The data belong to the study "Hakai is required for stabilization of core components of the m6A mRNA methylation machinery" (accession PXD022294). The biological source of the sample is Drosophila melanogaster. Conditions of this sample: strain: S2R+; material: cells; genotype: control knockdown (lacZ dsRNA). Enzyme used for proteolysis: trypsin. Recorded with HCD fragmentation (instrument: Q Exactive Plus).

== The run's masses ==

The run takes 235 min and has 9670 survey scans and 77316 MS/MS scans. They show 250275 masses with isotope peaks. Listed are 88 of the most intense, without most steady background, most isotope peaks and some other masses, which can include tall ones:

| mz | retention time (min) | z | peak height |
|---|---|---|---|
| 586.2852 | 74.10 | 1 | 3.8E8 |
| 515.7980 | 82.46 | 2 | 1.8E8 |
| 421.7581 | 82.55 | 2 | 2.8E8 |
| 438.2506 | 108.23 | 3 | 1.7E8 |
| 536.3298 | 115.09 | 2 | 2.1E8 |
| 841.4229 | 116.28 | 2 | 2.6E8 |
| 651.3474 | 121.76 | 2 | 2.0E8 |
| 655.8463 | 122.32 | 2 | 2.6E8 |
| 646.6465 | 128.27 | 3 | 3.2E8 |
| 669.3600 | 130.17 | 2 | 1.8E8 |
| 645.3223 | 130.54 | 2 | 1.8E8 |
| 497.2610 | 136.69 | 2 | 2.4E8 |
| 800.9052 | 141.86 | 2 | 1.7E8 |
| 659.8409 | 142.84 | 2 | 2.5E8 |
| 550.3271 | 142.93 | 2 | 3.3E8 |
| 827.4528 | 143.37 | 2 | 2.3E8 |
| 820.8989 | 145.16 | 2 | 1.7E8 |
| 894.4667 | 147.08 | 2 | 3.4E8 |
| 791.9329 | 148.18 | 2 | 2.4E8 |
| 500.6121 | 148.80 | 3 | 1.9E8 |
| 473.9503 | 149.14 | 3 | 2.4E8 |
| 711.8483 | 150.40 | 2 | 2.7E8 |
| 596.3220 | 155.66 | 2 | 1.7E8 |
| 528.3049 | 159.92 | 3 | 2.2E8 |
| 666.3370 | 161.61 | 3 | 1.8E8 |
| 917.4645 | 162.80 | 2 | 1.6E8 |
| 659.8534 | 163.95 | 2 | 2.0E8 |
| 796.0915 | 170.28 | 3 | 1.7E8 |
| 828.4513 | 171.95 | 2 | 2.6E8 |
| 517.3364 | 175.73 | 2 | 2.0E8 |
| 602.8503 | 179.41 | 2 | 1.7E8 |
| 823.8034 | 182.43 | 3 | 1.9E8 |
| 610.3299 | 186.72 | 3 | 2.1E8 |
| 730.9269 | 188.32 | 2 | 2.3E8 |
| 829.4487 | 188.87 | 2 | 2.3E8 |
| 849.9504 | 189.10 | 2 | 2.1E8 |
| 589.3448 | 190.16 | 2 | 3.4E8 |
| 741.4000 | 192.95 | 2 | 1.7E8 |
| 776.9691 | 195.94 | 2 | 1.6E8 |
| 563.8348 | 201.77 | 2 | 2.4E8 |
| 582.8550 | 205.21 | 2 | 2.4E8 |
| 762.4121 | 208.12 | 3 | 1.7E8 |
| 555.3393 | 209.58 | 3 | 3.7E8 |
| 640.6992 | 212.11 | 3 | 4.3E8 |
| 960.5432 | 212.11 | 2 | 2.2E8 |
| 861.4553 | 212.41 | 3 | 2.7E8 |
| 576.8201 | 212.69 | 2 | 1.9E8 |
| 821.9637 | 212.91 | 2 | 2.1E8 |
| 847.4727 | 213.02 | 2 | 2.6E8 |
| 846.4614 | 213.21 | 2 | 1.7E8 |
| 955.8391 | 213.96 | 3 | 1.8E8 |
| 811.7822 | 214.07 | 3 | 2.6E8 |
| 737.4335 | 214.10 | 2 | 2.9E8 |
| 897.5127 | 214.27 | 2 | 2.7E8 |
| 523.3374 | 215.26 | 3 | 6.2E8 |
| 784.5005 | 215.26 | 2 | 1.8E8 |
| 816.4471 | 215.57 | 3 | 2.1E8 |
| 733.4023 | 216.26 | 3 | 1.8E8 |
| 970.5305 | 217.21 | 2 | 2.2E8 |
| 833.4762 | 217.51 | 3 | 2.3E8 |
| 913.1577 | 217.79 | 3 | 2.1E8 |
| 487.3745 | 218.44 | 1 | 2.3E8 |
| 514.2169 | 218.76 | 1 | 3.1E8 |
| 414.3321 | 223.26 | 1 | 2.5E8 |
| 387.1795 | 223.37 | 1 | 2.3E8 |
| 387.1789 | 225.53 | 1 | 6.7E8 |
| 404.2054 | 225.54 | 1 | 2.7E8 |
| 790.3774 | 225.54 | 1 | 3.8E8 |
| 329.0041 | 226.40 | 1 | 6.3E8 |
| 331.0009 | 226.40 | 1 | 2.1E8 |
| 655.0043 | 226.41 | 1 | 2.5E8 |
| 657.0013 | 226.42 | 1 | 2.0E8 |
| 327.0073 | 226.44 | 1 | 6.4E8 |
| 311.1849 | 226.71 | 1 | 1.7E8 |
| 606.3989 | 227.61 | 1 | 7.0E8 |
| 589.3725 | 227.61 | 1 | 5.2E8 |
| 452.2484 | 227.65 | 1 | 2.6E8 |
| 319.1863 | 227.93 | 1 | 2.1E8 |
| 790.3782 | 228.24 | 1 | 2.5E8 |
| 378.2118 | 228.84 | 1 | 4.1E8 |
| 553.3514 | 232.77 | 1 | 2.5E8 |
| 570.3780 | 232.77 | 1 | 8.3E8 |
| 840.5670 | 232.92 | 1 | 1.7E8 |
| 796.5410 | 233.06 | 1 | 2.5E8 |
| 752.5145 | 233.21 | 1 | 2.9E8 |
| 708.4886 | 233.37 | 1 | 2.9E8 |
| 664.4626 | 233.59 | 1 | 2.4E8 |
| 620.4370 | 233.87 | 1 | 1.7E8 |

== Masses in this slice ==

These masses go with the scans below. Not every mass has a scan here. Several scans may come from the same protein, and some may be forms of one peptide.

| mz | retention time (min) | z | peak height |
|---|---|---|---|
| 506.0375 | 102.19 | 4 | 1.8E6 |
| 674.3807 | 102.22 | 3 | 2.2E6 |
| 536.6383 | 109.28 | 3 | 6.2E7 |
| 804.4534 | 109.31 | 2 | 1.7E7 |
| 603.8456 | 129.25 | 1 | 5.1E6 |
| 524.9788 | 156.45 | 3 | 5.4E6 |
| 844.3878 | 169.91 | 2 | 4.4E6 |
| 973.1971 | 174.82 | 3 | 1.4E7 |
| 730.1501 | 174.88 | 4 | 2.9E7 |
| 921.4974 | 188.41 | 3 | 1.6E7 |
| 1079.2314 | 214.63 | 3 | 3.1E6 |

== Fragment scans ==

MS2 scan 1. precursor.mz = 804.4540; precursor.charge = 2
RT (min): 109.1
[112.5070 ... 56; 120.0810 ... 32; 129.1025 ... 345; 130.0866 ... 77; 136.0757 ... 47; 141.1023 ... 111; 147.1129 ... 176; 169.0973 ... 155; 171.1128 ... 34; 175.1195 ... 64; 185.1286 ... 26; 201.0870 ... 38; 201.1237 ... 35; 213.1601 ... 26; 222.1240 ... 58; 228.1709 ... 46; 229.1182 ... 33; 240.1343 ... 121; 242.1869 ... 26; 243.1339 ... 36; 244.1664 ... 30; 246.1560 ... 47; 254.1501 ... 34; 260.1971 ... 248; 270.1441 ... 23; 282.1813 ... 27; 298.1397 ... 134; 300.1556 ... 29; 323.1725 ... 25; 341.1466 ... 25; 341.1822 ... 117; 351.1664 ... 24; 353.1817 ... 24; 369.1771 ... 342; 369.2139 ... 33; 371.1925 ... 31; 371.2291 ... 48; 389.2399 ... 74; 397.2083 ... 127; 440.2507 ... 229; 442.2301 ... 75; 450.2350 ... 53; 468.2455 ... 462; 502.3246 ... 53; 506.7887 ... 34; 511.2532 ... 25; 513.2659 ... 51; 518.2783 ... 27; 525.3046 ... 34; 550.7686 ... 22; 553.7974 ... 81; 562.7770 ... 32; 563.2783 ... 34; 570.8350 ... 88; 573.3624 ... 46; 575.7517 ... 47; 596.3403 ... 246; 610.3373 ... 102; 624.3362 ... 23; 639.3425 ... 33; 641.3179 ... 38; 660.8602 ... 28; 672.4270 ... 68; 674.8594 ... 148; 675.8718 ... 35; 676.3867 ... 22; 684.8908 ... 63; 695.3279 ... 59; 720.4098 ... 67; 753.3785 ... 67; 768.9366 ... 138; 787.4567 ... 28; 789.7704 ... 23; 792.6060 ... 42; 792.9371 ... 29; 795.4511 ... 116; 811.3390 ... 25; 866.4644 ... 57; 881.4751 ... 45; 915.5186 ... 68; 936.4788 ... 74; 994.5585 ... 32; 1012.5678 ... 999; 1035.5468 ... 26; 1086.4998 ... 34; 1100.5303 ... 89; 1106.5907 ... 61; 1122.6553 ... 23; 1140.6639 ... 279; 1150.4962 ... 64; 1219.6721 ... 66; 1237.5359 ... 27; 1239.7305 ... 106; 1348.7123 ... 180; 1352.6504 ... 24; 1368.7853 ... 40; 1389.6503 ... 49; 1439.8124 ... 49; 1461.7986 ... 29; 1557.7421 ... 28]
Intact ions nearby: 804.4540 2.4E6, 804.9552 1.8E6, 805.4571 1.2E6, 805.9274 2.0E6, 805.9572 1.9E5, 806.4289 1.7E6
Labelled peaks: 1012.57: y(10), 468.25: b(5), 129.10: y(1)-H2O, 369.18: b(4), 1140.66: y(11), 260.20: y(2), 596.34: b(6), 440.25: a(5), 1348.71: b(14), 147.11: y(1), 169.10: b(2), 674.86: b(14)++, 768.94: y(15)++, 298.14: internal-PAE, 397.21: internal-PAEV, 240.13: b(3), 341.18: a(4), 795.45: precursor-H2O++, 141.10: a(2), 1239.73: y(12), 610.34: b(13)++, 570.84: y(11)++, 553.80: b(12)++, 130.09: y(1)-NH3, 389.24: y(3), 936.48: b(10), 915.52: y(9), 672.43: y(6), 720.41: y(14)++, 1219.67: b(13), 684.89: y(13)++, 1106.59: b(12), 222.12: b(3)-H2O, 450.24: b(5)-H2O, 502.32: y(4), 1439.81: y(14), 371.23: y(3)-H2O, 573.36: y(5), 228.17: internal-VK, 1368.79: y(13), 201.09: internal-AE, 243.13: internal-LE, 201.12: internal-EV-CO, 171.11: internal-VA, 525.30: internal-PAEVK, 506.79: y(10)++, 229.12: internal-EV, 994.56: y(10)-H2O, 1461.80: b(15), 300.16: internal-AEV, 787.46: y(7), 518.28: b(11)++, 1035.55: b(11), 185.13: internal-AL, 242.19: y(2)-H2O, 341.15: internal-PGAD, 511.25: internal-PGADVA, 351.17: b(4)-H2O, 1122.66: y(11)-H2O
Putative peptide: APAEVKPGADVALEIK
Confidence: 99%
Source protein: TEP1-F (Tep4, M9PDR0)

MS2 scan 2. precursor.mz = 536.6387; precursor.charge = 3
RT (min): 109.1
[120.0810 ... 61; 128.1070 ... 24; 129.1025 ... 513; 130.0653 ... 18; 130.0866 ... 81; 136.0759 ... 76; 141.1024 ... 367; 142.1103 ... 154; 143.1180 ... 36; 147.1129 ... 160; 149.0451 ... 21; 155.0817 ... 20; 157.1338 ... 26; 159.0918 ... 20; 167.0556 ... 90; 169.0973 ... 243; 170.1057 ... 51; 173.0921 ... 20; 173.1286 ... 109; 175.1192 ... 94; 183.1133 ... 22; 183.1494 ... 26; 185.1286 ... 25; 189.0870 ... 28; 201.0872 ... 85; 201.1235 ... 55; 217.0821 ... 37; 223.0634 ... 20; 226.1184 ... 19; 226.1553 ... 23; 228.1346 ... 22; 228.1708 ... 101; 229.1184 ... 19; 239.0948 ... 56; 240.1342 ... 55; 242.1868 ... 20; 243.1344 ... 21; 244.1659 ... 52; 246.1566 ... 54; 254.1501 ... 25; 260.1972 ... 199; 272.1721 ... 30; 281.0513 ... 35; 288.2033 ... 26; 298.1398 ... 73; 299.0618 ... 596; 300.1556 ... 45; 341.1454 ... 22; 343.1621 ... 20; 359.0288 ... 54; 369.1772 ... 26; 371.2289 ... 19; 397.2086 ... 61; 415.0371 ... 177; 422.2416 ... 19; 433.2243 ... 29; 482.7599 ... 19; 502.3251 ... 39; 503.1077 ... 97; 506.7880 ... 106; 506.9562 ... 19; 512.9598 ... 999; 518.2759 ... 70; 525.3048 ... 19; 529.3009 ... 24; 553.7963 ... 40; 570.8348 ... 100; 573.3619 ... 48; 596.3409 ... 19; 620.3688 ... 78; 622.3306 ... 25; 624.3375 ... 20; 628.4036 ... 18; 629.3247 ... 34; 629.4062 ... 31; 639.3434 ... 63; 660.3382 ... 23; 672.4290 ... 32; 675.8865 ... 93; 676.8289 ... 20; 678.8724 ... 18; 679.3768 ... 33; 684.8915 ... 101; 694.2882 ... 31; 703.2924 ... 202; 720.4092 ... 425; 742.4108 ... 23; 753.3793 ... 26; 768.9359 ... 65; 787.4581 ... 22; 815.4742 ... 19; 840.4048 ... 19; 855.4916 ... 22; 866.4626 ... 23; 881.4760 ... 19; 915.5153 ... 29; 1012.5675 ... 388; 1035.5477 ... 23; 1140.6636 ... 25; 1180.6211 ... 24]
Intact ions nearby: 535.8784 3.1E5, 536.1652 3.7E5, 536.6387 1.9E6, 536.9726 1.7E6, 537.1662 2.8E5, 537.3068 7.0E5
The same neutral mass as scan 1, at another charge and at about the same time. Recurring here: that scan's y(9), y(10), y(10)++, y(11), y(11)++, y(13)++, y(14)++ and y(15)++.
Labelled peaks: 512.96: y(15)+++, 129.10: y(1)-H2O, 720.41: y(14)++, 1012.57: y(10), 141.10: a(2), 169.10: b(2), 260.20: y(2), 147.11: y(1), 506.79: y(10)++, 684.89: y(13)++, 570.83: y(11)++, 675.89: y(13)-H2O++, 130.09: y(1)-NH3, 620.37: y(12)++, 298.14: internal-PAE, 518.28: b(11)++, 768.94: y(15)++, 397.21: internal-PAEV, 240.13: b(3), 573.36: y(5), 300.16: internal-AEV, 553.80: b(12)++, 502.33: y(4), 672.43: y(6), 915.52: y(9), 369.18: b(4), 1140.66: y(11), 1035.55: b(11), 787.46: y(7), 341.15: internal-PGAD, 242.19: y(2)-H2O, 343.16: internal-GADV, 226.12: internal-PGA, 371.23: y(3)-H2O, 596.34: b(6), 525.30: internal-PAEVK
Putative peptide: APAEVKPGADVALEIK
Confidence: 99%
Source protein: TEP1-F (Tep4, M9PDR0)

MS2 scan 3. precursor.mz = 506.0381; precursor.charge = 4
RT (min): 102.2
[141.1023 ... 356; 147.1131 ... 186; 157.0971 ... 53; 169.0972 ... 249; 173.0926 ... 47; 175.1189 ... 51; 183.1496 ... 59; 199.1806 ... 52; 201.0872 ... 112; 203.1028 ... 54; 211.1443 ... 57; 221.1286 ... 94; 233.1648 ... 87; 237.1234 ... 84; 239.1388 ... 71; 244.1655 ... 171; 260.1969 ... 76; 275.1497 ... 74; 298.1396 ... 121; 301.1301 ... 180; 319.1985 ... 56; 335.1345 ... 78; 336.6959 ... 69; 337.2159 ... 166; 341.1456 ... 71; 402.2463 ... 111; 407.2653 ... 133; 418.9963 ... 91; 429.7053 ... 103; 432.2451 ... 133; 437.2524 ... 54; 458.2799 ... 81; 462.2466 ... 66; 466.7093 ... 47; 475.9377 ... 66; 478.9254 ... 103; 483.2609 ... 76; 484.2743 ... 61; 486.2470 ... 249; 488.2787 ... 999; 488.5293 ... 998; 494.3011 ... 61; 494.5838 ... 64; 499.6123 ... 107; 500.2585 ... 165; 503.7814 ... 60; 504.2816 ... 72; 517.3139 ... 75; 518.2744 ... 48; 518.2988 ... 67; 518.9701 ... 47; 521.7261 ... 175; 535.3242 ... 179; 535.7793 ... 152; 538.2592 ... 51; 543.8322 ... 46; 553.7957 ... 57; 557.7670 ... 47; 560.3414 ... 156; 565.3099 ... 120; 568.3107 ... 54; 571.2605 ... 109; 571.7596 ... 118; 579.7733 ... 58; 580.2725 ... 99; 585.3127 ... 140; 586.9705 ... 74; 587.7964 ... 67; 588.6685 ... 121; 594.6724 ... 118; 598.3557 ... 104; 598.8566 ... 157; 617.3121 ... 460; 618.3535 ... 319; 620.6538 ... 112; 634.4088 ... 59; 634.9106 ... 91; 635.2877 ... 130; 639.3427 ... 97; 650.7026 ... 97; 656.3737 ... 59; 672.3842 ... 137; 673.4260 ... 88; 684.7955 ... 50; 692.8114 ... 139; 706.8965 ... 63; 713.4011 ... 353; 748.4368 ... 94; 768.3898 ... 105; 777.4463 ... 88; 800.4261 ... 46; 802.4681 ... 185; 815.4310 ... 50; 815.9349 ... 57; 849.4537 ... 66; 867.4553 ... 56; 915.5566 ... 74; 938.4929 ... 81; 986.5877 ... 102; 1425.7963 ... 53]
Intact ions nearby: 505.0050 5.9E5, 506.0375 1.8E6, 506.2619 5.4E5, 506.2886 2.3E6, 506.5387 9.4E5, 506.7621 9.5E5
Relative to scan 2, the neutral mass is about 413.23 Da heavier. Recurring here: scan 2's b(2), b(11)++, b(12)++ and y(1). Shifted by that mass, divided by the ion's charge: that scan's y(2) to 673.43 (y(6) here), y(4) to 915.56 (y(8) here), y(5) to 986.59 (y(9) here), y(10) to 1425.80 (y(14) here), y(10)++ to 713.40 (y(14)++ here).
Labelled peaks: 488.28: y(19)++++, 488.53: y(19)++++ iso1, 141.10: a(2), 713.40: y(14)++, 618.35: y(18)+++, 169.10: b(2), 147.11: y(1), 802.47: y(7), 244.17: y(2), 337.22: y(6)++, 560.34: y(5), 432.25: y(4), 298.14: internal-PAE, 594.67: y(17)+++, 986.59: y(9), 650.70: y(19)+++, 673.43: y(6), 777.45: y(15)++, 458.28: y(8)++, 915.56: y(8), 341.15: internal-PGAD, 475.94: y(14)+++, 553.80: b(12)++, 157.10: y(3)-H2O++, 1425.80: y(14), 518.27: b(11)++
Putative peptide: APAEVKPGADVALEIKTSPK
Confidence: 99%
Source protein: TEP1-F (Tep4, M9PDR0)

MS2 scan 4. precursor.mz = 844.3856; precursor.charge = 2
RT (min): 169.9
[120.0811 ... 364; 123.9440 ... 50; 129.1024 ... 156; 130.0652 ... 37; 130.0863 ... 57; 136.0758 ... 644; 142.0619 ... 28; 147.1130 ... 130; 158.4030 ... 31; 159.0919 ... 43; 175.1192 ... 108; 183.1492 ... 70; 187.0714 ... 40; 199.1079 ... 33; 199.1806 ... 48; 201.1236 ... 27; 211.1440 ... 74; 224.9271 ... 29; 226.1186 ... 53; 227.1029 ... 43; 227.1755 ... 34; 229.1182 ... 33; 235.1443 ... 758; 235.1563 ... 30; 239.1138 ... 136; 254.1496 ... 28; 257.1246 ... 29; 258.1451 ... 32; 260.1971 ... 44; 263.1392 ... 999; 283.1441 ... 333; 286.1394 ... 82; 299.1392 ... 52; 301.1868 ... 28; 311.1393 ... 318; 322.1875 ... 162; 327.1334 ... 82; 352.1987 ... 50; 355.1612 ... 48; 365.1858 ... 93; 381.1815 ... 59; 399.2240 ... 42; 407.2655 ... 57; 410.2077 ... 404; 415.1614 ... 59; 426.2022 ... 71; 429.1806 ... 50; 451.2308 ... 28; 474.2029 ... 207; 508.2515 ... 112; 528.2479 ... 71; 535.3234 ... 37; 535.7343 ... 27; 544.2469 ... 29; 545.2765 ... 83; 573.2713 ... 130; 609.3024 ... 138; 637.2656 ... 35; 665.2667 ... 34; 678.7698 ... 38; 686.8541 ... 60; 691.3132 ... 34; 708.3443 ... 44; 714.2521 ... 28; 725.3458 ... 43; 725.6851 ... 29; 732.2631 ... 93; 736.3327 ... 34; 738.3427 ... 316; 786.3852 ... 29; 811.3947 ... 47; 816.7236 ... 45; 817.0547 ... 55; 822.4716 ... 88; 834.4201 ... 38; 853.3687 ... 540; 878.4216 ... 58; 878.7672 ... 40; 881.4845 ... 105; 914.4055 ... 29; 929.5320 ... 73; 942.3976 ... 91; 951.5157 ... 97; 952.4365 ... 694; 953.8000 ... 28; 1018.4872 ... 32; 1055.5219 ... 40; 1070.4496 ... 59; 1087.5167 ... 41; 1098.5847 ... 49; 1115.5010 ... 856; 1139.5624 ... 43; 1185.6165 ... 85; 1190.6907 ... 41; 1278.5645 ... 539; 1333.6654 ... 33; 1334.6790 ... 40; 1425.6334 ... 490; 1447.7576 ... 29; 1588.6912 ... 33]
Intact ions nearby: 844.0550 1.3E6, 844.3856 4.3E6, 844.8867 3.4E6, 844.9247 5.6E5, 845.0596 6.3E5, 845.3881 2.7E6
Labelled peaks: 263.14: b(2), 1115.50: y(9), 235.14: a(2), 952.44: y(8), 136.08: immonium Y, 853.37: y(7), 1278.56: y(10), 1425.63: y(11), 410.21: b(3), 120.08: immonium F, 283.14: internal-YF-CO, 311.14: internal-YF, 738.34: y(6), 474.20: internal-YFY, 322.19: y(2), 609.30: y(5), 573.27: b(4), 508.25: y(4), 175.12: y(1), 545.28: a(4), 327.13: internal-YY, 426.20: internal-YYV, 299.14: internal-YY-CO, 708.34: a(5), 187.07: internal-GE, 637.27: internal-YFYY, 736.33: b(5), 1588.69: y(12), 451.23: y(3)
Putative peptide: VYFYYVDETGEFR
Confidence: 99%
Source protein: TEP1-F (Tep4, M9PDR0)

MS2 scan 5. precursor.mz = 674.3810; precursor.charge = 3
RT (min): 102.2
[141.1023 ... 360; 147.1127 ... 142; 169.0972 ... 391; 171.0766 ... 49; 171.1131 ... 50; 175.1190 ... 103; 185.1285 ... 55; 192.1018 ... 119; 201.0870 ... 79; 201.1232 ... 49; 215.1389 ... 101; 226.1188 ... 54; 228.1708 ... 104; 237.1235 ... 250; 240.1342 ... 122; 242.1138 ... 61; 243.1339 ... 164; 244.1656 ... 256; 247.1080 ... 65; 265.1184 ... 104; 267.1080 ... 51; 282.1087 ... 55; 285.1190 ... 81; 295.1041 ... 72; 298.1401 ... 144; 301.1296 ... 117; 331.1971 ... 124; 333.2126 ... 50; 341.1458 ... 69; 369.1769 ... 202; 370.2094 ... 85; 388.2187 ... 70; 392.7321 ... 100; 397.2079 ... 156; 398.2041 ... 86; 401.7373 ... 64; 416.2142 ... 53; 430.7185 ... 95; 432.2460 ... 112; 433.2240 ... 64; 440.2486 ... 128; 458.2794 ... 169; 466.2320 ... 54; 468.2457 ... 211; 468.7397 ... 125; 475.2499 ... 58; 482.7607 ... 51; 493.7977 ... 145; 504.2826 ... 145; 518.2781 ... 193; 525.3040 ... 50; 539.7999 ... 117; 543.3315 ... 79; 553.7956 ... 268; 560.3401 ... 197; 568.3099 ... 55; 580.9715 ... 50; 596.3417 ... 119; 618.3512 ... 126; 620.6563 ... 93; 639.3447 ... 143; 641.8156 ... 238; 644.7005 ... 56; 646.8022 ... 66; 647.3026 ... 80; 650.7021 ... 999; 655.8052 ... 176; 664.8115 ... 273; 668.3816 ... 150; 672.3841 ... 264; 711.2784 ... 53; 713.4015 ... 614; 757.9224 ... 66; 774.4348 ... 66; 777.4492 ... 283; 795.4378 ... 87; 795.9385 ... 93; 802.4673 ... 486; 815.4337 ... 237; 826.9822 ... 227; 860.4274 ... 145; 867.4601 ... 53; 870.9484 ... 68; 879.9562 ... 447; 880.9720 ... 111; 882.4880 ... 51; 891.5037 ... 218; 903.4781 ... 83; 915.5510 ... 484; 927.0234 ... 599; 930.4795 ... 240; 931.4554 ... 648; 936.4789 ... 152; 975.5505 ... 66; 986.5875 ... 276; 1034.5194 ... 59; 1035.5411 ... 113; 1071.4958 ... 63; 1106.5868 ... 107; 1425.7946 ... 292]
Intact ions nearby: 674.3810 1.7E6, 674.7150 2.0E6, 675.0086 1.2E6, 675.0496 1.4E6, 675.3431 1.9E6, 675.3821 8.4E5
Same neutral mass as scan 3, in a different charge state and at about the same time. The peaks in common include that scan's y(8), y(8)++, y(9), y(14), y(14)++, y(15)++, y(18)+++ and y(19)+++.
Labelled peaks: 650.70: y(19)+++, 713.40: y(14)++, 927.02: y(18)++, 802.47: y(7), 915.55: y(8), 169.10: b(2), 141.10: a(2), 1425.79: y(14), 777.45: y(15)++, 986.59: y(9), 553.80: b(12)++, 244.17: y(2), 826.98: y(16)++, 891.50: y(17)++, 468.25: b(5), 369.18: b(4), 560.34: y(5), 518.28: b(11)++, 458.28: y(8)++, 243.13: internal-LE, 397.21: internal-PAEV, 936.48: b(10), 668.38: precursor-H2O+++, 493.80: y(9)++, 298.14: internal-PAE, 147.11: y(1), 440.25: a(5), 618.35: y(18)+++, 468.74: b(10)++, 331.20: y(3), 240.13: b(3), 596.34: b(6), 1035.54: b(11), 432.25: y(4), 880.97: b(18)-NH3++, 1106.59: b(12), 228.17: internal-VK, 215.14: internal-LE-CO, 392.73: y(7)-H2O++, 201.09: internal-AE, 543.33: y(10)++, 341.15: internal-PGAD, 975.55: y(19)++, 401.74: y(7)++, 185.13: internal-AL, 226.12: internal-PGA, 171.11: internal-VA, 525.30: internal-PAEVK
Putative peptide: APAEVKPGADVALEIKTSPK
Confidence: 99%
Source protein: TEP1-F (Tep4, M9PDR0)

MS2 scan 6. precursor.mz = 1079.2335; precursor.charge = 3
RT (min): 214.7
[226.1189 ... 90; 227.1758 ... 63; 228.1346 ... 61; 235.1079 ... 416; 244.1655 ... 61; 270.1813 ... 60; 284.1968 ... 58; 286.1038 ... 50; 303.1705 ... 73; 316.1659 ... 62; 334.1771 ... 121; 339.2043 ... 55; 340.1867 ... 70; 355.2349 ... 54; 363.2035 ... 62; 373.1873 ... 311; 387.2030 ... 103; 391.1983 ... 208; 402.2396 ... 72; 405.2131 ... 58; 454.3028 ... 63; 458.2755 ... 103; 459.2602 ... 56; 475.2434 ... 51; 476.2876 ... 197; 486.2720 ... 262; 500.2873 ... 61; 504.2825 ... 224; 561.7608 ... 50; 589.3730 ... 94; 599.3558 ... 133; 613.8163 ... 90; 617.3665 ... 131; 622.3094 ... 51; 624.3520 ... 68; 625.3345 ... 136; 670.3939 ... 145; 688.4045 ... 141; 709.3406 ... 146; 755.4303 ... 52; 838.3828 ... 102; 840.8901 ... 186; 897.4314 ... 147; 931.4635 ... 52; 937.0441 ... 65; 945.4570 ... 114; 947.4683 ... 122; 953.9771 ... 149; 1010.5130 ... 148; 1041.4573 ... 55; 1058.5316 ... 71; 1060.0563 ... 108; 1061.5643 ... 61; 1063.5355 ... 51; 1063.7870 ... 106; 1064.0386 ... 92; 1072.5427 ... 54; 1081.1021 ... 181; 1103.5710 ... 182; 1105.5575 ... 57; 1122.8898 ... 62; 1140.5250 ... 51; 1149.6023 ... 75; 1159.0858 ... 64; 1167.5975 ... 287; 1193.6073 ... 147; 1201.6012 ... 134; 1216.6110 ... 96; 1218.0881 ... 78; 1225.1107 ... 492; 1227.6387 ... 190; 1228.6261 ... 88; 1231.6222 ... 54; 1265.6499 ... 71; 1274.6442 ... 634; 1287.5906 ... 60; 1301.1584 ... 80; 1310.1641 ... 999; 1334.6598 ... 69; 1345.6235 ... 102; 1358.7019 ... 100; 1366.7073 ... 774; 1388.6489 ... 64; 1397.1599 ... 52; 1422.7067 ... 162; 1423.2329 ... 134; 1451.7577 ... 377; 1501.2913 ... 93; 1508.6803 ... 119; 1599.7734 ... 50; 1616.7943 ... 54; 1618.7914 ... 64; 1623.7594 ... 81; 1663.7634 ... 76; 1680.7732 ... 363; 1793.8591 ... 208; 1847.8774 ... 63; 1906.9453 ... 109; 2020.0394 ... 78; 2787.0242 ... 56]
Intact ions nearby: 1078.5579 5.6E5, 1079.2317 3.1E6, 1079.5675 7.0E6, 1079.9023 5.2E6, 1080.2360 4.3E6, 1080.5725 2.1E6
Labelled peaks: 1310.16: y(23)++, 1366.71: y(24)++, 1274.64: y(22)++, 1225.11: y(21)++, 235.11: b(2), 1451.76: y(26)++, 1680.77: y(14), 373.19: b(4)-H2O, 1167.60: y(20)++, 486.27: b(5)-H2O, 504.28: b(5), 1793.86: y(15), 391.20: b(4), 476.29: a(5), 840.89: y(14)++, 1103.57: y(19)++, 953.98: y(16)++, 1010.51: y(17)++, 1193.61: y(9), 897.43: y(15)++, 709.34: y(5), 670.39: b(7)-H2O, 688.40: b(7), 599.36: b(6)-H2O, 617.37: b(6), 334.18: b(3), 945.46: y(16)-NH3++, 1906.95: y(16), 1060.06: y(18)++, 838.38: y(6), 589.37: a(6), 1501.29: y(27)++, 1623.76: y(13), 1301.16: y(23)-H2O++, 2020.04: y(17), 1265.65: y(22)-H2O++, 1159.09: y(20)-NH3++, 227.18: internal-LL, 316.17: b(3)-H2O, 363.20: a(4), 228.13: internal-LN, 270.18: internal-VGL, 284.20: internal-GLL, 355.23: internal-GLLA, 622.31: y(4), 475.24: y(3)
Putative peptide: SFVGLLAVDQSVLLLGSNNDLNKESFNWR
Confidence: 99%
Source protein: TEP1-F (Tep4, M9PDR0)

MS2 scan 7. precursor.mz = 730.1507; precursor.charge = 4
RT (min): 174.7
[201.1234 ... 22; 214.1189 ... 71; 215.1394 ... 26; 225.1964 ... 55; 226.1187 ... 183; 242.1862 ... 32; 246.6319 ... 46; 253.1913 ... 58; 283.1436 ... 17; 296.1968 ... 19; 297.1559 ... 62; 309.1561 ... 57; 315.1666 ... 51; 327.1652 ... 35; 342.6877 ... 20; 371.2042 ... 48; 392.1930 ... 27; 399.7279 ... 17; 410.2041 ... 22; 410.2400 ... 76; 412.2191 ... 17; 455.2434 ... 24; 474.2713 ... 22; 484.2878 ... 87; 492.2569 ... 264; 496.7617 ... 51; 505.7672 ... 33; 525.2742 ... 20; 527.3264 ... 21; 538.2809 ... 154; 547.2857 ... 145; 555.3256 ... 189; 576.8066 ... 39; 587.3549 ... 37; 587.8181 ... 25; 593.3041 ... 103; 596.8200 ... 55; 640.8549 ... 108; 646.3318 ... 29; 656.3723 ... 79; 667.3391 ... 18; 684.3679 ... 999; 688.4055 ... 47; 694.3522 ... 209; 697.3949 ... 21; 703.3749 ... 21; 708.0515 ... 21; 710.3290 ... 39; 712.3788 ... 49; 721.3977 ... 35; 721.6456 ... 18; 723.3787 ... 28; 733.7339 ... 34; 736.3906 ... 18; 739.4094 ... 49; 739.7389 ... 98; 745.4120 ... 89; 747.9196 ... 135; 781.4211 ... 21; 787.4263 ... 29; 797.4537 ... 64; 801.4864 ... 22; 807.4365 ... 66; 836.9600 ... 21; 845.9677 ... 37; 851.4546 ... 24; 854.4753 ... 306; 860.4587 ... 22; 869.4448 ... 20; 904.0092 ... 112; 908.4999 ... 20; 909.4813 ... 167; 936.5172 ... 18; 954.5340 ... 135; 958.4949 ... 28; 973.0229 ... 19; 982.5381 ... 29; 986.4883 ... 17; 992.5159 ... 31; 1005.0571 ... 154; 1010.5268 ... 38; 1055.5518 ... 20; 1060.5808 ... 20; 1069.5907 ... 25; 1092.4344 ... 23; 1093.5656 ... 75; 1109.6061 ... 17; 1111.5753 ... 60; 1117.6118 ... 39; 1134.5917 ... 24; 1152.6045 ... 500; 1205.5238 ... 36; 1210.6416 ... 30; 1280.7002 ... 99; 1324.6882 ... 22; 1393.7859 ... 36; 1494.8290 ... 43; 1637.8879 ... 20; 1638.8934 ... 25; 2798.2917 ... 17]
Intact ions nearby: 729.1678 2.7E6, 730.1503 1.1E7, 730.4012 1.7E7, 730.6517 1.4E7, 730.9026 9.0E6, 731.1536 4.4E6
Labelled peaks: 684.37: b(6), 1152.60: y(10), 854.48: y(15)++, 492.26: y(4), 694.35: y(6), 555.33: b(5), 226.12: internal-PQ, 909.48: b(8), 1005.06: y(18)++, 547.29: b(10)-H2O++, 747.92: y(13)++, 954.53: y(17)++, 904.01: y(16)++, 640.85: y(11)++, 593.30: y(5), 1280.70: y(11), 745.41: y(20)+++, 484.29: b(4), 656.37: a(6), 1093.57: b(10)-H2O, 214.12: internal-VN, 807.44: y(7), 797.45: y(14)++, 297.16: y(5)++, 1111.58: b(10), 309.16: internal-PQT-H2O, 596.82: b(11)-H2O++, 315.17: internal-TVN, 496.76: b(9)-H2O++, 739.41: y(13)-NH3++, 712.38: b(13)++, 371.20: b(3), 246.63: y(4)++, 1494.83: y(13), 1117.61: y(20)++, 576.81: y(10)++, 1010.53: b(9), 845.97: y(15)-NH3++, 1393.79: y(12), 327.17: internal-PQT, 505.77: b(9)++, 242.19: internal-IK, 992.52: b(9)-H2O, 1210.64: b(11), 982.54: b(18)++, 215.14: internal-TI, 1638.89: b(15) iso1, 1134.59: y(10)-H2O, 455.24: b(8)++, 474.27: internal-KPTF, 201.12: internal-TV, 1324.69: b(12), 703.37: b(13)-H2O++, 527.33: a(5), 697.39: y(12)++, 781.42: b(7), 1637.89: b(15), 342.69: b(6)++, 1055.55: y(9), 1060.58: y(19)-NH3++, 667.34: b(6)-NH3
Putative peptide: RVDLAEPQTTVNVTIKPTFLTTPYGR
Confidence: 99%
Source protein: TEP1-F (Tep4, M9PDR0)

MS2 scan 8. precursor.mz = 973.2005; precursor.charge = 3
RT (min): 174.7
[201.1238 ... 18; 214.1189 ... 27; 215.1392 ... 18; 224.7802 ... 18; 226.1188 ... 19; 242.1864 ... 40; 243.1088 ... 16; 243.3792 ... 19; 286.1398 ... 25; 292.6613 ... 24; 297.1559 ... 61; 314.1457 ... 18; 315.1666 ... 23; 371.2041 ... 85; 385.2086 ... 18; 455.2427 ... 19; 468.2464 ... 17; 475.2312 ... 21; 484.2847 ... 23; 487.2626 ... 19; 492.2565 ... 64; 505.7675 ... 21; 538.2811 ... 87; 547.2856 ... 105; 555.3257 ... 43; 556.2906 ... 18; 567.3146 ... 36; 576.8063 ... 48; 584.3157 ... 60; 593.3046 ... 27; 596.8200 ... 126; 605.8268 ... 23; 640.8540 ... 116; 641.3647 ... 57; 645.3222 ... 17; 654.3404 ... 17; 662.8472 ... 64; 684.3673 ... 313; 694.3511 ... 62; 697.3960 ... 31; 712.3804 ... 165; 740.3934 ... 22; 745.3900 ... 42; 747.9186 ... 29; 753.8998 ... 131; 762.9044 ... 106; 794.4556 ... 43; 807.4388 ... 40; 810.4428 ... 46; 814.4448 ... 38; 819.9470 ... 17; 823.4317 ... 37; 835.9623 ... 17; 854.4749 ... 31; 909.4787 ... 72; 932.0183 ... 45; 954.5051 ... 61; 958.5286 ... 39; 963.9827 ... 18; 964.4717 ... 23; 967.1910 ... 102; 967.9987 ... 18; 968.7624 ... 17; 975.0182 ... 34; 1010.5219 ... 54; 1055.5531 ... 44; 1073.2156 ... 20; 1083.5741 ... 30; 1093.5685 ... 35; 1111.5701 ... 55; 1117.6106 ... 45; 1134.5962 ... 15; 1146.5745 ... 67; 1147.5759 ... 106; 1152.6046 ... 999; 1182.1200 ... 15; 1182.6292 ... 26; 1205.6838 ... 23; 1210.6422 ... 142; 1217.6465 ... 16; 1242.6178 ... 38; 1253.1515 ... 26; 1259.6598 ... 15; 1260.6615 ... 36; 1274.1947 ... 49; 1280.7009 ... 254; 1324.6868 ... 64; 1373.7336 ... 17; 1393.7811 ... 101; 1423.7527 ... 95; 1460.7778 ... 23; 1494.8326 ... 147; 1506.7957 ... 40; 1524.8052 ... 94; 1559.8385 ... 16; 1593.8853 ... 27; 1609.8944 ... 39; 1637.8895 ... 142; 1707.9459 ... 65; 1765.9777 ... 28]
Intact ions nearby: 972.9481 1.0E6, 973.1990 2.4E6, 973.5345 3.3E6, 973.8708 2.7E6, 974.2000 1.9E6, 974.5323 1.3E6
Same neutral mass as scan 7, in a different charge state and at about the same time. Shared peaks include that scan's y(11), y(11)++, y(12), y(12)++, y(13), y(13)++, y(15)++ and y(20)++.
Labelled peaks: 1152.60: y(10), 684.37: b(6), 1280.70: y(11), 712.38: b(13)++, 1494.83: y(13), 1637.89: b(15), 1210.64: b(11), 753.90: b(14)-H2O++, 596.82: b(11)-H2O++, 640.85: y(11)++, 762.90: b(14)++, 547.29: b(10)-H2O++, 967.19: precursor-H2O+++, 1393.78: y(12), 1423.75: b(13), 1524.81: b(14), 371.20: b(3), 909.48: b(8), 1707.95: y(15), 662.85: b(12)++, 492.26: y(4), 1324.69: b(12), 694.35: y(6), 297.16: y(5)++, 954.51: y(8), 1111.57: b(10), 1010.52: b(9), 1274.19: y(23)++, 576.81: y(10)++, 810.44: b(15)-H2O++, 932.02: b(17)++, 1117.61: y(20)++, 1055.55: y(9), 555.33: b(5), 1506.80: b(14)-H2O, 242.19: internal-IK, 807.44: y(7), 1609.89: a(15), 1093.57: b(10)-H2O, 854.47: y(15)++, 697.40: y(12)++, 1083.57: a(10), 747.92: y(13)++, 1765.98: b(16), 214.12: internal-VN, 593.30: y(5), 315.17: internal-TVN, 605.83: b(11)++, 484.28: b(4), 505.77: b(9)++, 475.23: y(4)-NH3, 455.24: b(8)++, 226.12: internal-PQ, 215.14: internal-TI, 556.29: b(10)++, 201.12: internal-TV, 1217.65: y(22)++, 1134.60: y(10)-H2O
Putative peptide: RVDLAEPQTTVNVTIKPTFLTTPYGR
Confidence: 99%
Source protein: TEP1-F (Tep4, M9PDR0)
Looks chimeric with: ADVVVSLLPYSLHGM[Oxidation]VAR, 2+, precursor 972.02. Ions: 286.14: b(3), 385.21: b(4), 1146.57: y(10), 1259.66: y(11)

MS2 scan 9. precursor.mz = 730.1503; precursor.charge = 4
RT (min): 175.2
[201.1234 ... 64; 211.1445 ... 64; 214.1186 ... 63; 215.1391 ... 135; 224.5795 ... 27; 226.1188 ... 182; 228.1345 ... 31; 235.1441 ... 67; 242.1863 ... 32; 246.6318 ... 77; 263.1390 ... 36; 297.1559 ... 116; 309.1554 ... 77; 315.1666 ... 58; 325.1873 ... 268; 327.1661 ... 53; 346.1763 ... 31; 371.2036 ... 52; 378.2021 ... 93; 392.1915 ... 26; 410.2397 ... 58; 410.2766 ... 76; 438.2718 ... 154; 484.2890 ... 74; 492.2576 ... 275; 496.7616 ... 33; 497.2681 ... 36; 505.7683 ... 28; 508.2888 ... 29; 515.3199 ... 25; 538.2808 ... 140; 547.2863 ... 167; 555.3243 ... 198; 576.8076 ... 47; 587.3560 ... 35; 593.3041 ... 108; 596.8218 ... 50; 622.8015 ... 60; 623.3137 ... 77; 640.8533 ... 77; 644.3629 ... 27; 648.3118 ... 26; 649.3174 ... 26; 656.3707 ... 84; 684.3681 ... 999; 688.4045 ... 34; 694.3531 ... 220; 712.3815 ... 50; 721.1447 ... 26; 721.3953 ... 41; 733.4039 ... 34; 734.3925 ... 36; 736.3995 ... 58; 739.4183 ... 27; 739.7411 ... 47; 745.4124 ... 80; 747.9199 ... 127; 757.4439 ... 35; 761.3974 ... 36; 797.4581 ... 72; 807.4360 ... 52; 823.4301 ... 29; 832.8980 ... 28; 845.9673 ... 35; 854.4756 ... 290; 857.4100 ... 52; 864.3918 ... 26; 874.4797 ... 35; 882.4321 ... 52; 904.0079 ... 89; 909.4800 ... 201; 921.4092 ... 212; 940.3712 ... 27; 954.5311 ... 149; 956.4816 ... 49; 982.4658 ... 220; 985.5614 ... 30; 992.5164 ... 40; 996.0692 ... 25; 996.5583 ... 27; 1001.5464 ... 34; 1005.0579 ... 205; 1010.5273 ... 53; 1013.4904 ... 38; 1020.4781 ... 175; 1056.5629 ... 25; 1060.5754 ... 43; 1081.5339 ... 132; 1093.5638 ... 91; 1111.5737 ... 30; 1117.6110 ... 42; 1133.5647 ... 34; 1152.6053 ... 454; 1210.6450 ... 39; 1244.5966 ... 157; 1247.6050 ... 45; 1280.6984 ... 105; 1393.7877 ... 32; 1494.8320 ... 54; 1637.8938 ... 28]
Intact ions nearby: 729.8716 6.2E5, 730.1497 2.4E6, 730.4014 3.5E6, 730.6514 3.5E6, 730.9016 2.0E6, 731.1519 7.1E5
The same precursor as scan 7 and at about the same time. The peaks in common include scan 7's y(13)++, y(14)++, y(15)++, y(16)++, y(17)++, y(18)++, y(20)++ and y(20)+++.
Labelled peaks: 684.37: b(6), 1152.61: y(10), 854.48: y(15)++, 492.26: y(4), 694.35: y(6), 1005.06: y(18)++, 909.48: b(8), 555.32: b(5), 226.12: internal-PQ, 547.29: b(10)-H2O++, 954.53: y(17)++, 215.14: internal-TI, 747.92: y(13)++, 297.16: y(5)++, 593.30: y(5), 1280.70: y(11), 1093.56: b(10)-H2O, 904.01: y(16)++, 656.37: a(6), 745.41: y(20)+++, 309.16: internal-PQT-H2O, 640.85: y(11)++, 246.63: y(4)++, 484.29: b(4), 797.46: y(14)++, 201.12: internal-TV, 214.12: internal-VN, 315.17: internal-TVN, 1494.83: y(13), 327.17: internal-PQT, 1010.53: b(9), 371.20: b(3), 807.44: y(7), 596.82: b(11)-H2O++, 712.38: b(13)++, 576.81: y(10)++, 1060.58: y(19)-NH3++, 1117.61: y(20)++, 992.52: b(9)-H2O, 1210.65: b(11), 497.27: b(9)-H2O++ iso1, 845.97: y(15)-NH3++, 496.76: b(9)-H2O++, 1393.79: y(12), 242.19: internal-IK, 346.18: internal-PTF, 1111.57: b(10), 505.77: b(9)++, 1637.89: b(15)
Putative peptide: RVDLAEPQTTVNVTIKPTFLTTPYGR
Confidence: 99%
Source protein: TEP1-F (Tep4, M9PDR0)

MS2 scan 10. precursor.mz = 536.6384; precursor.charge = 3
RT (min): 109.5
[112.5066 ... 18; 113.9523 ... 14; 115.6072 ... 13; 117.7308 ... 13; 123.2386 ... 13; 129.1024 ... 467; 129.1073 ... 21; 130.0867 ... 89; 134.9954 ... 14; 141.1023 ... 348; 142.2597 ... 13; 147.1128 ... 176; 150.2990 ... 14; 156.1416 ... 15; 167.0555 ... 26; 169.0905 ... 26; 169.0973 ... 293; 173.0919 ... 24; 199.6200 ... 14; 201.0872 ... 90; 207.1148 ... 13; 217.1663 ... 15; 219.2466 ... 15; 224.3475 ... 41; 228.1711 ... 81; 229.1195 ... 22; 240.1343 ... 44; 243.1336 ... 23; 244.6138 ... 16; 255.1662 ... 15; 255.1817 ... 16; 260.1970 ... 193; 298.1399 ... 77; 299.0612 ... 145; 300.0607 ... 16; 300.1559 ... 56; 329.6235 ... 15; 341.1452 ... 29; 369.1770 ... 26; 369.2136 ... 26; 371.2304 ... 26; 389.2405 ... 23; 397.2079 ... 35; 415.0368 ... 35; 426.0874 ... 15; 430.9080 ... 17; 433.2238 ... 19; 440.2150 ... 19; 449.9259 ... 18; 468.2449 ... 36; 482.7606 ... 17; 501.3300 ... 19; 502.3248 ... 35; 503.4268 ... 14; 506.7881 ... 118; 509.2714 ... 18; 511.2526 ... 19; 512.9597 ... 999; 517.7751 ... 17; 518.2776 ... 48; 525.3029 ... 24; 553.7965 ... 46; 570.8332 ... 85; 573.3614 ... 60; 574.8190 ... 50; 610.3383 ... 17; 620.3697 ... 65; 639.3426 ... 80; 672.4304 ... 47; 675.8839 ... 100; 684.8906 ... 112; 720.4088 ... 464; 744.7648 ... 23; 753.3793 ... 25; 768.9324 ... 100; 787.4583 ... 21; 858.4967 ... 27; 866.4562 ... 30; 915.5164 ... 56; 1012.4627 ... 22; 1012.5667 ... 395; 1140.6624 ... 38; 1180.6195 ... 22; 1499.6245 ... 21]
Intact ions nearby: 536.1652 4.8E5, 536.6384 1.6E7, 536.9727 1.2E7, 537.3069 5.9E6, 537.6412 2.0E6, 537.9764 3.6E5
Same neutral mass as scan 1, in a different charge state and at about the same time. The peaks in common include that scan's y(9), y(10), y(10)++, y(11), y(11)++, y(13)++, y(14)++ and y(15)++.
Labelled peaks: 512.96: y(15)+++, 129.10: y(1)-H2O, 720.41: y(14)++, 1012.57: y(10), 141.10: a(2), 169.10: b(2), 260.20: y(2), 147.11: y(1), 506.79: y(10)++, 684.89: y(13)++, 675.88: y(13)-H2O++, 768.93: y(15)++, 201.09: internal-AE, 130.09: y(1)-NH3, 570.83: y(11)++, 228.17: internal-VK, 298.14: internal-PAE, 620.37: y(12)++, 573.36: y(5), 300.16: internal-AEV, 915.52: y(9), 518.28: b(11)++, 672.43: y(6), 553.80: b(12)++, 240.13: b(3), 1140.66: y(11), 468.24: b(5), 397.21: internal-PAEV, 502.32: y(4), 341.15: internal-PGAD, 858.50: y(8), 371.23: y(3)-H2O, 369.18: b(4), 525.30: internal-PAEVK, 173.09: internal-AE-CO, 389.24: y(3), 243.13: internal-LE, 229.12: internal-EV, 787.46: y(7), 511.25: internal-PGADVA, 440.22: internal-PGADV, 509.27: b(11)-H2O++, 610.34: b(13)++
Putative peptide: APAEVKPGADVALEIK
Confidence: 99%
Source protein: TEP1-F (Tep4, M9PDR0)

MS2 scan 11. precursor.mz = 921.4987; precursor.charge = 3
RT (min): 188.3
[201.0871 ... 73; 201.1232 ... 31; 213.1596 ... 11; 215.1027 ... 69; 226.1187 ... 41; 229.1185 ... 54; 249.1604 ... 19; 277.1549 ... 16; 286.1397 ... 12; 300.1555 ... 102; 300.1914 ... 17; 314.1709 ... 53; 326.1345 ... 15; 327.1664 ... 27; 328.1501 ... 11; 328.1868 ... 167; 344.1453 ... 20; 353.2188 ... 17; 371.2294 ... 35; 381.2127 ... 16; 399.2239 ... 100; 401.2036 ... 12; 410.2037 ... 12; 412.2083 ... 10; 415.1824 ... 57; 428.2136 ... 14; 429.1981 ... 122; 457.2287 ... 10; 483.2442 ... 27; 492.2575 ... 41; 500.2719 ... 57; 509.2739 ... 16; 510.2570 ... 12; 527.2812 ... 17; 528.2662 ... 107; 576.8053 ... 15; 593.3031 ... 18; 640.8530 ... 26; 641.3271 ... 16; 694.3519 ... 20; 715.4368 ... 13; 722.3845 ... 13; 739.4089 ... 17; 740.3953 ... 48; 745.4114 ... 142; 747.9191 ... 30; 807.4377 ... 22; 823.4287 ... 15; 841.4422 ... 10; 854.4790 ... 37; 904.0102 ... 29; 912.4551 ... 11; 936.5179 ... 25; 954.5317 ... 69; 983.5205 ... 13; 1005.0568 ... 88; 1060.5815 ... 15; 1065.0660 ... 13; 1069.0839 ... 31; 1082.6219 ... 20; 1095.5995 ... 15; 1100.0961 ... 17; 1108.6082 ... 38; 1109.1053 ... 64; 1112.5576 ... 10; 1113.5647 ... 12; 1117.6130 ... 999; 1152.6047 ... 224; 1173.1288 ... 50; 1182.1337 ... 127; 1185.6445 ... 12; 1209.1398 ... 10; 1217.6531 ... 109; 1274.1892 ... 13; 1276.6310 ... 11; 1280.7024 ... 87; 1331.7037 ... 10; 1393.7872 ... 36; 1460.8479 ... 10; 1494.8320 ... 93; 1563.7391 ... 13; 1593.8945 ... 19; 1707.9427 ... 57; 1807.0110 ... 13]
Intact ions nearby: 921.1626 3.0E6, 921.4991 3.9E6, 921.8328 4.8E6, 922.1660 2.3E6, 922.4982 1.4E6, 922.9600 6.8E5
Labelled peaks: 1117.61: y(20)++, 1152.60: y(10), 328.19: b(3), 1182.13: y(21)++, 429.20: internal-DLAE, 1217.65: y(22)++, 528.27: b(5), 300.16: internal-DLA, 399.22: b(4), 1494.83: y(13), 1005.06: y(18)++, 1280.70: y(11), 201.09: internal-AE, 954.53: y(17)++, 215.10: b(2), 1109.11: y(20)-NH3++, 500.27: a(5), 1707.94: y(15), 229.12: internal-DL, 314.17: internal-LAE, 1173.13: y(21)-H2O++, 226.12: internal-PQ, 492.26: y(4), 1108.61: y(20)-H2O++, 854.48: y(15)++, 1393.79: y(12), 371.23: a(4), 201.12: internal-TV, 1069.08: y(19)++, 747.92: y(13)++, 904.01: y(16)++, 327.17: internal-PQT, 640.85: y(11)++, 807.44: y(7), 694.35: y(6), 1593.89: y(14), 593.30: y(5), 527.28: internal-PQTTV, 739.41: y(13)-NH3++, 300.19: a(3), 381.21: b(4)-H2O, 641.33: internal-PQTTVN, 576.81: y(10)++, 1060.58: y(19)-NH3++, 428.21: internal-PQTT, 1274.19: y(23)++, 1807.01: y(16), 510.26: b(5)-H2O, 1209.14: y(22)-NH3++, 1331.70: y(24)++
Putative peptide: VDLAEPQTTVNVTIKPTFLTTPYGR selected as M+1
Confidence: 99%
Source protein: TEP1-F (Tep4, M9PDR0)

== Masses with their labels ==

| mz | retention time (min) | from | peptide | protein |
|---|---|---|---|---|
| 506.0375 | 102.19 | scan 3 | APAEVKPGADVALEIKTSPK | Tep4 |
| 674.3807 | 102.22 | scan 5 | APAEVKPGADVALEIKTSPK | Tep4 |
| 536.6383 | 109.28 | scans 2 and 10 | APAEVKPGADVALEIK | Tep4 |
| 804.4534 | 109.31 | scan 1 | APAEVKPGADVALEIK | Tep4 |
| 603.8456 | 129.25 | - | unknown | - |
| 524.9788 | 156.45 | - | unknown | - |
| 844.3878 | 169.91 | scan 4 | VYFYYVDETGEFR | Tep4 |
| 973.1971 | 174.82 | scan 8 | RVDLAEPQTTVNVTIKPTFLTTPYGR | Tep4 |
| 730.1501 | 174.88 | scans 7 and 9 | RVDLAEPQTTVNVTIKPTFLTTPYGR | Tep4 |
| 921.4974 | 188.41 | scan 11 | VDLAEPQTTVNVTIKPTFLTTPYGR selected as M+1 | Tep4 |
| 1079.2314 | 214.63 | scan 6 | SFVGLLAVDQSVLLLGSNNDLNKESFNWR | Tep4 |

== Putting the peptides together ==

- Scans 1, 2, 3, 4, 5, 6, 7, 8, 9, 10 and 11: 6 peptides of TEP1-F (Tep4, M9PDR0). These scans cover residues 562-600 and 620-668 of its 1498 residues.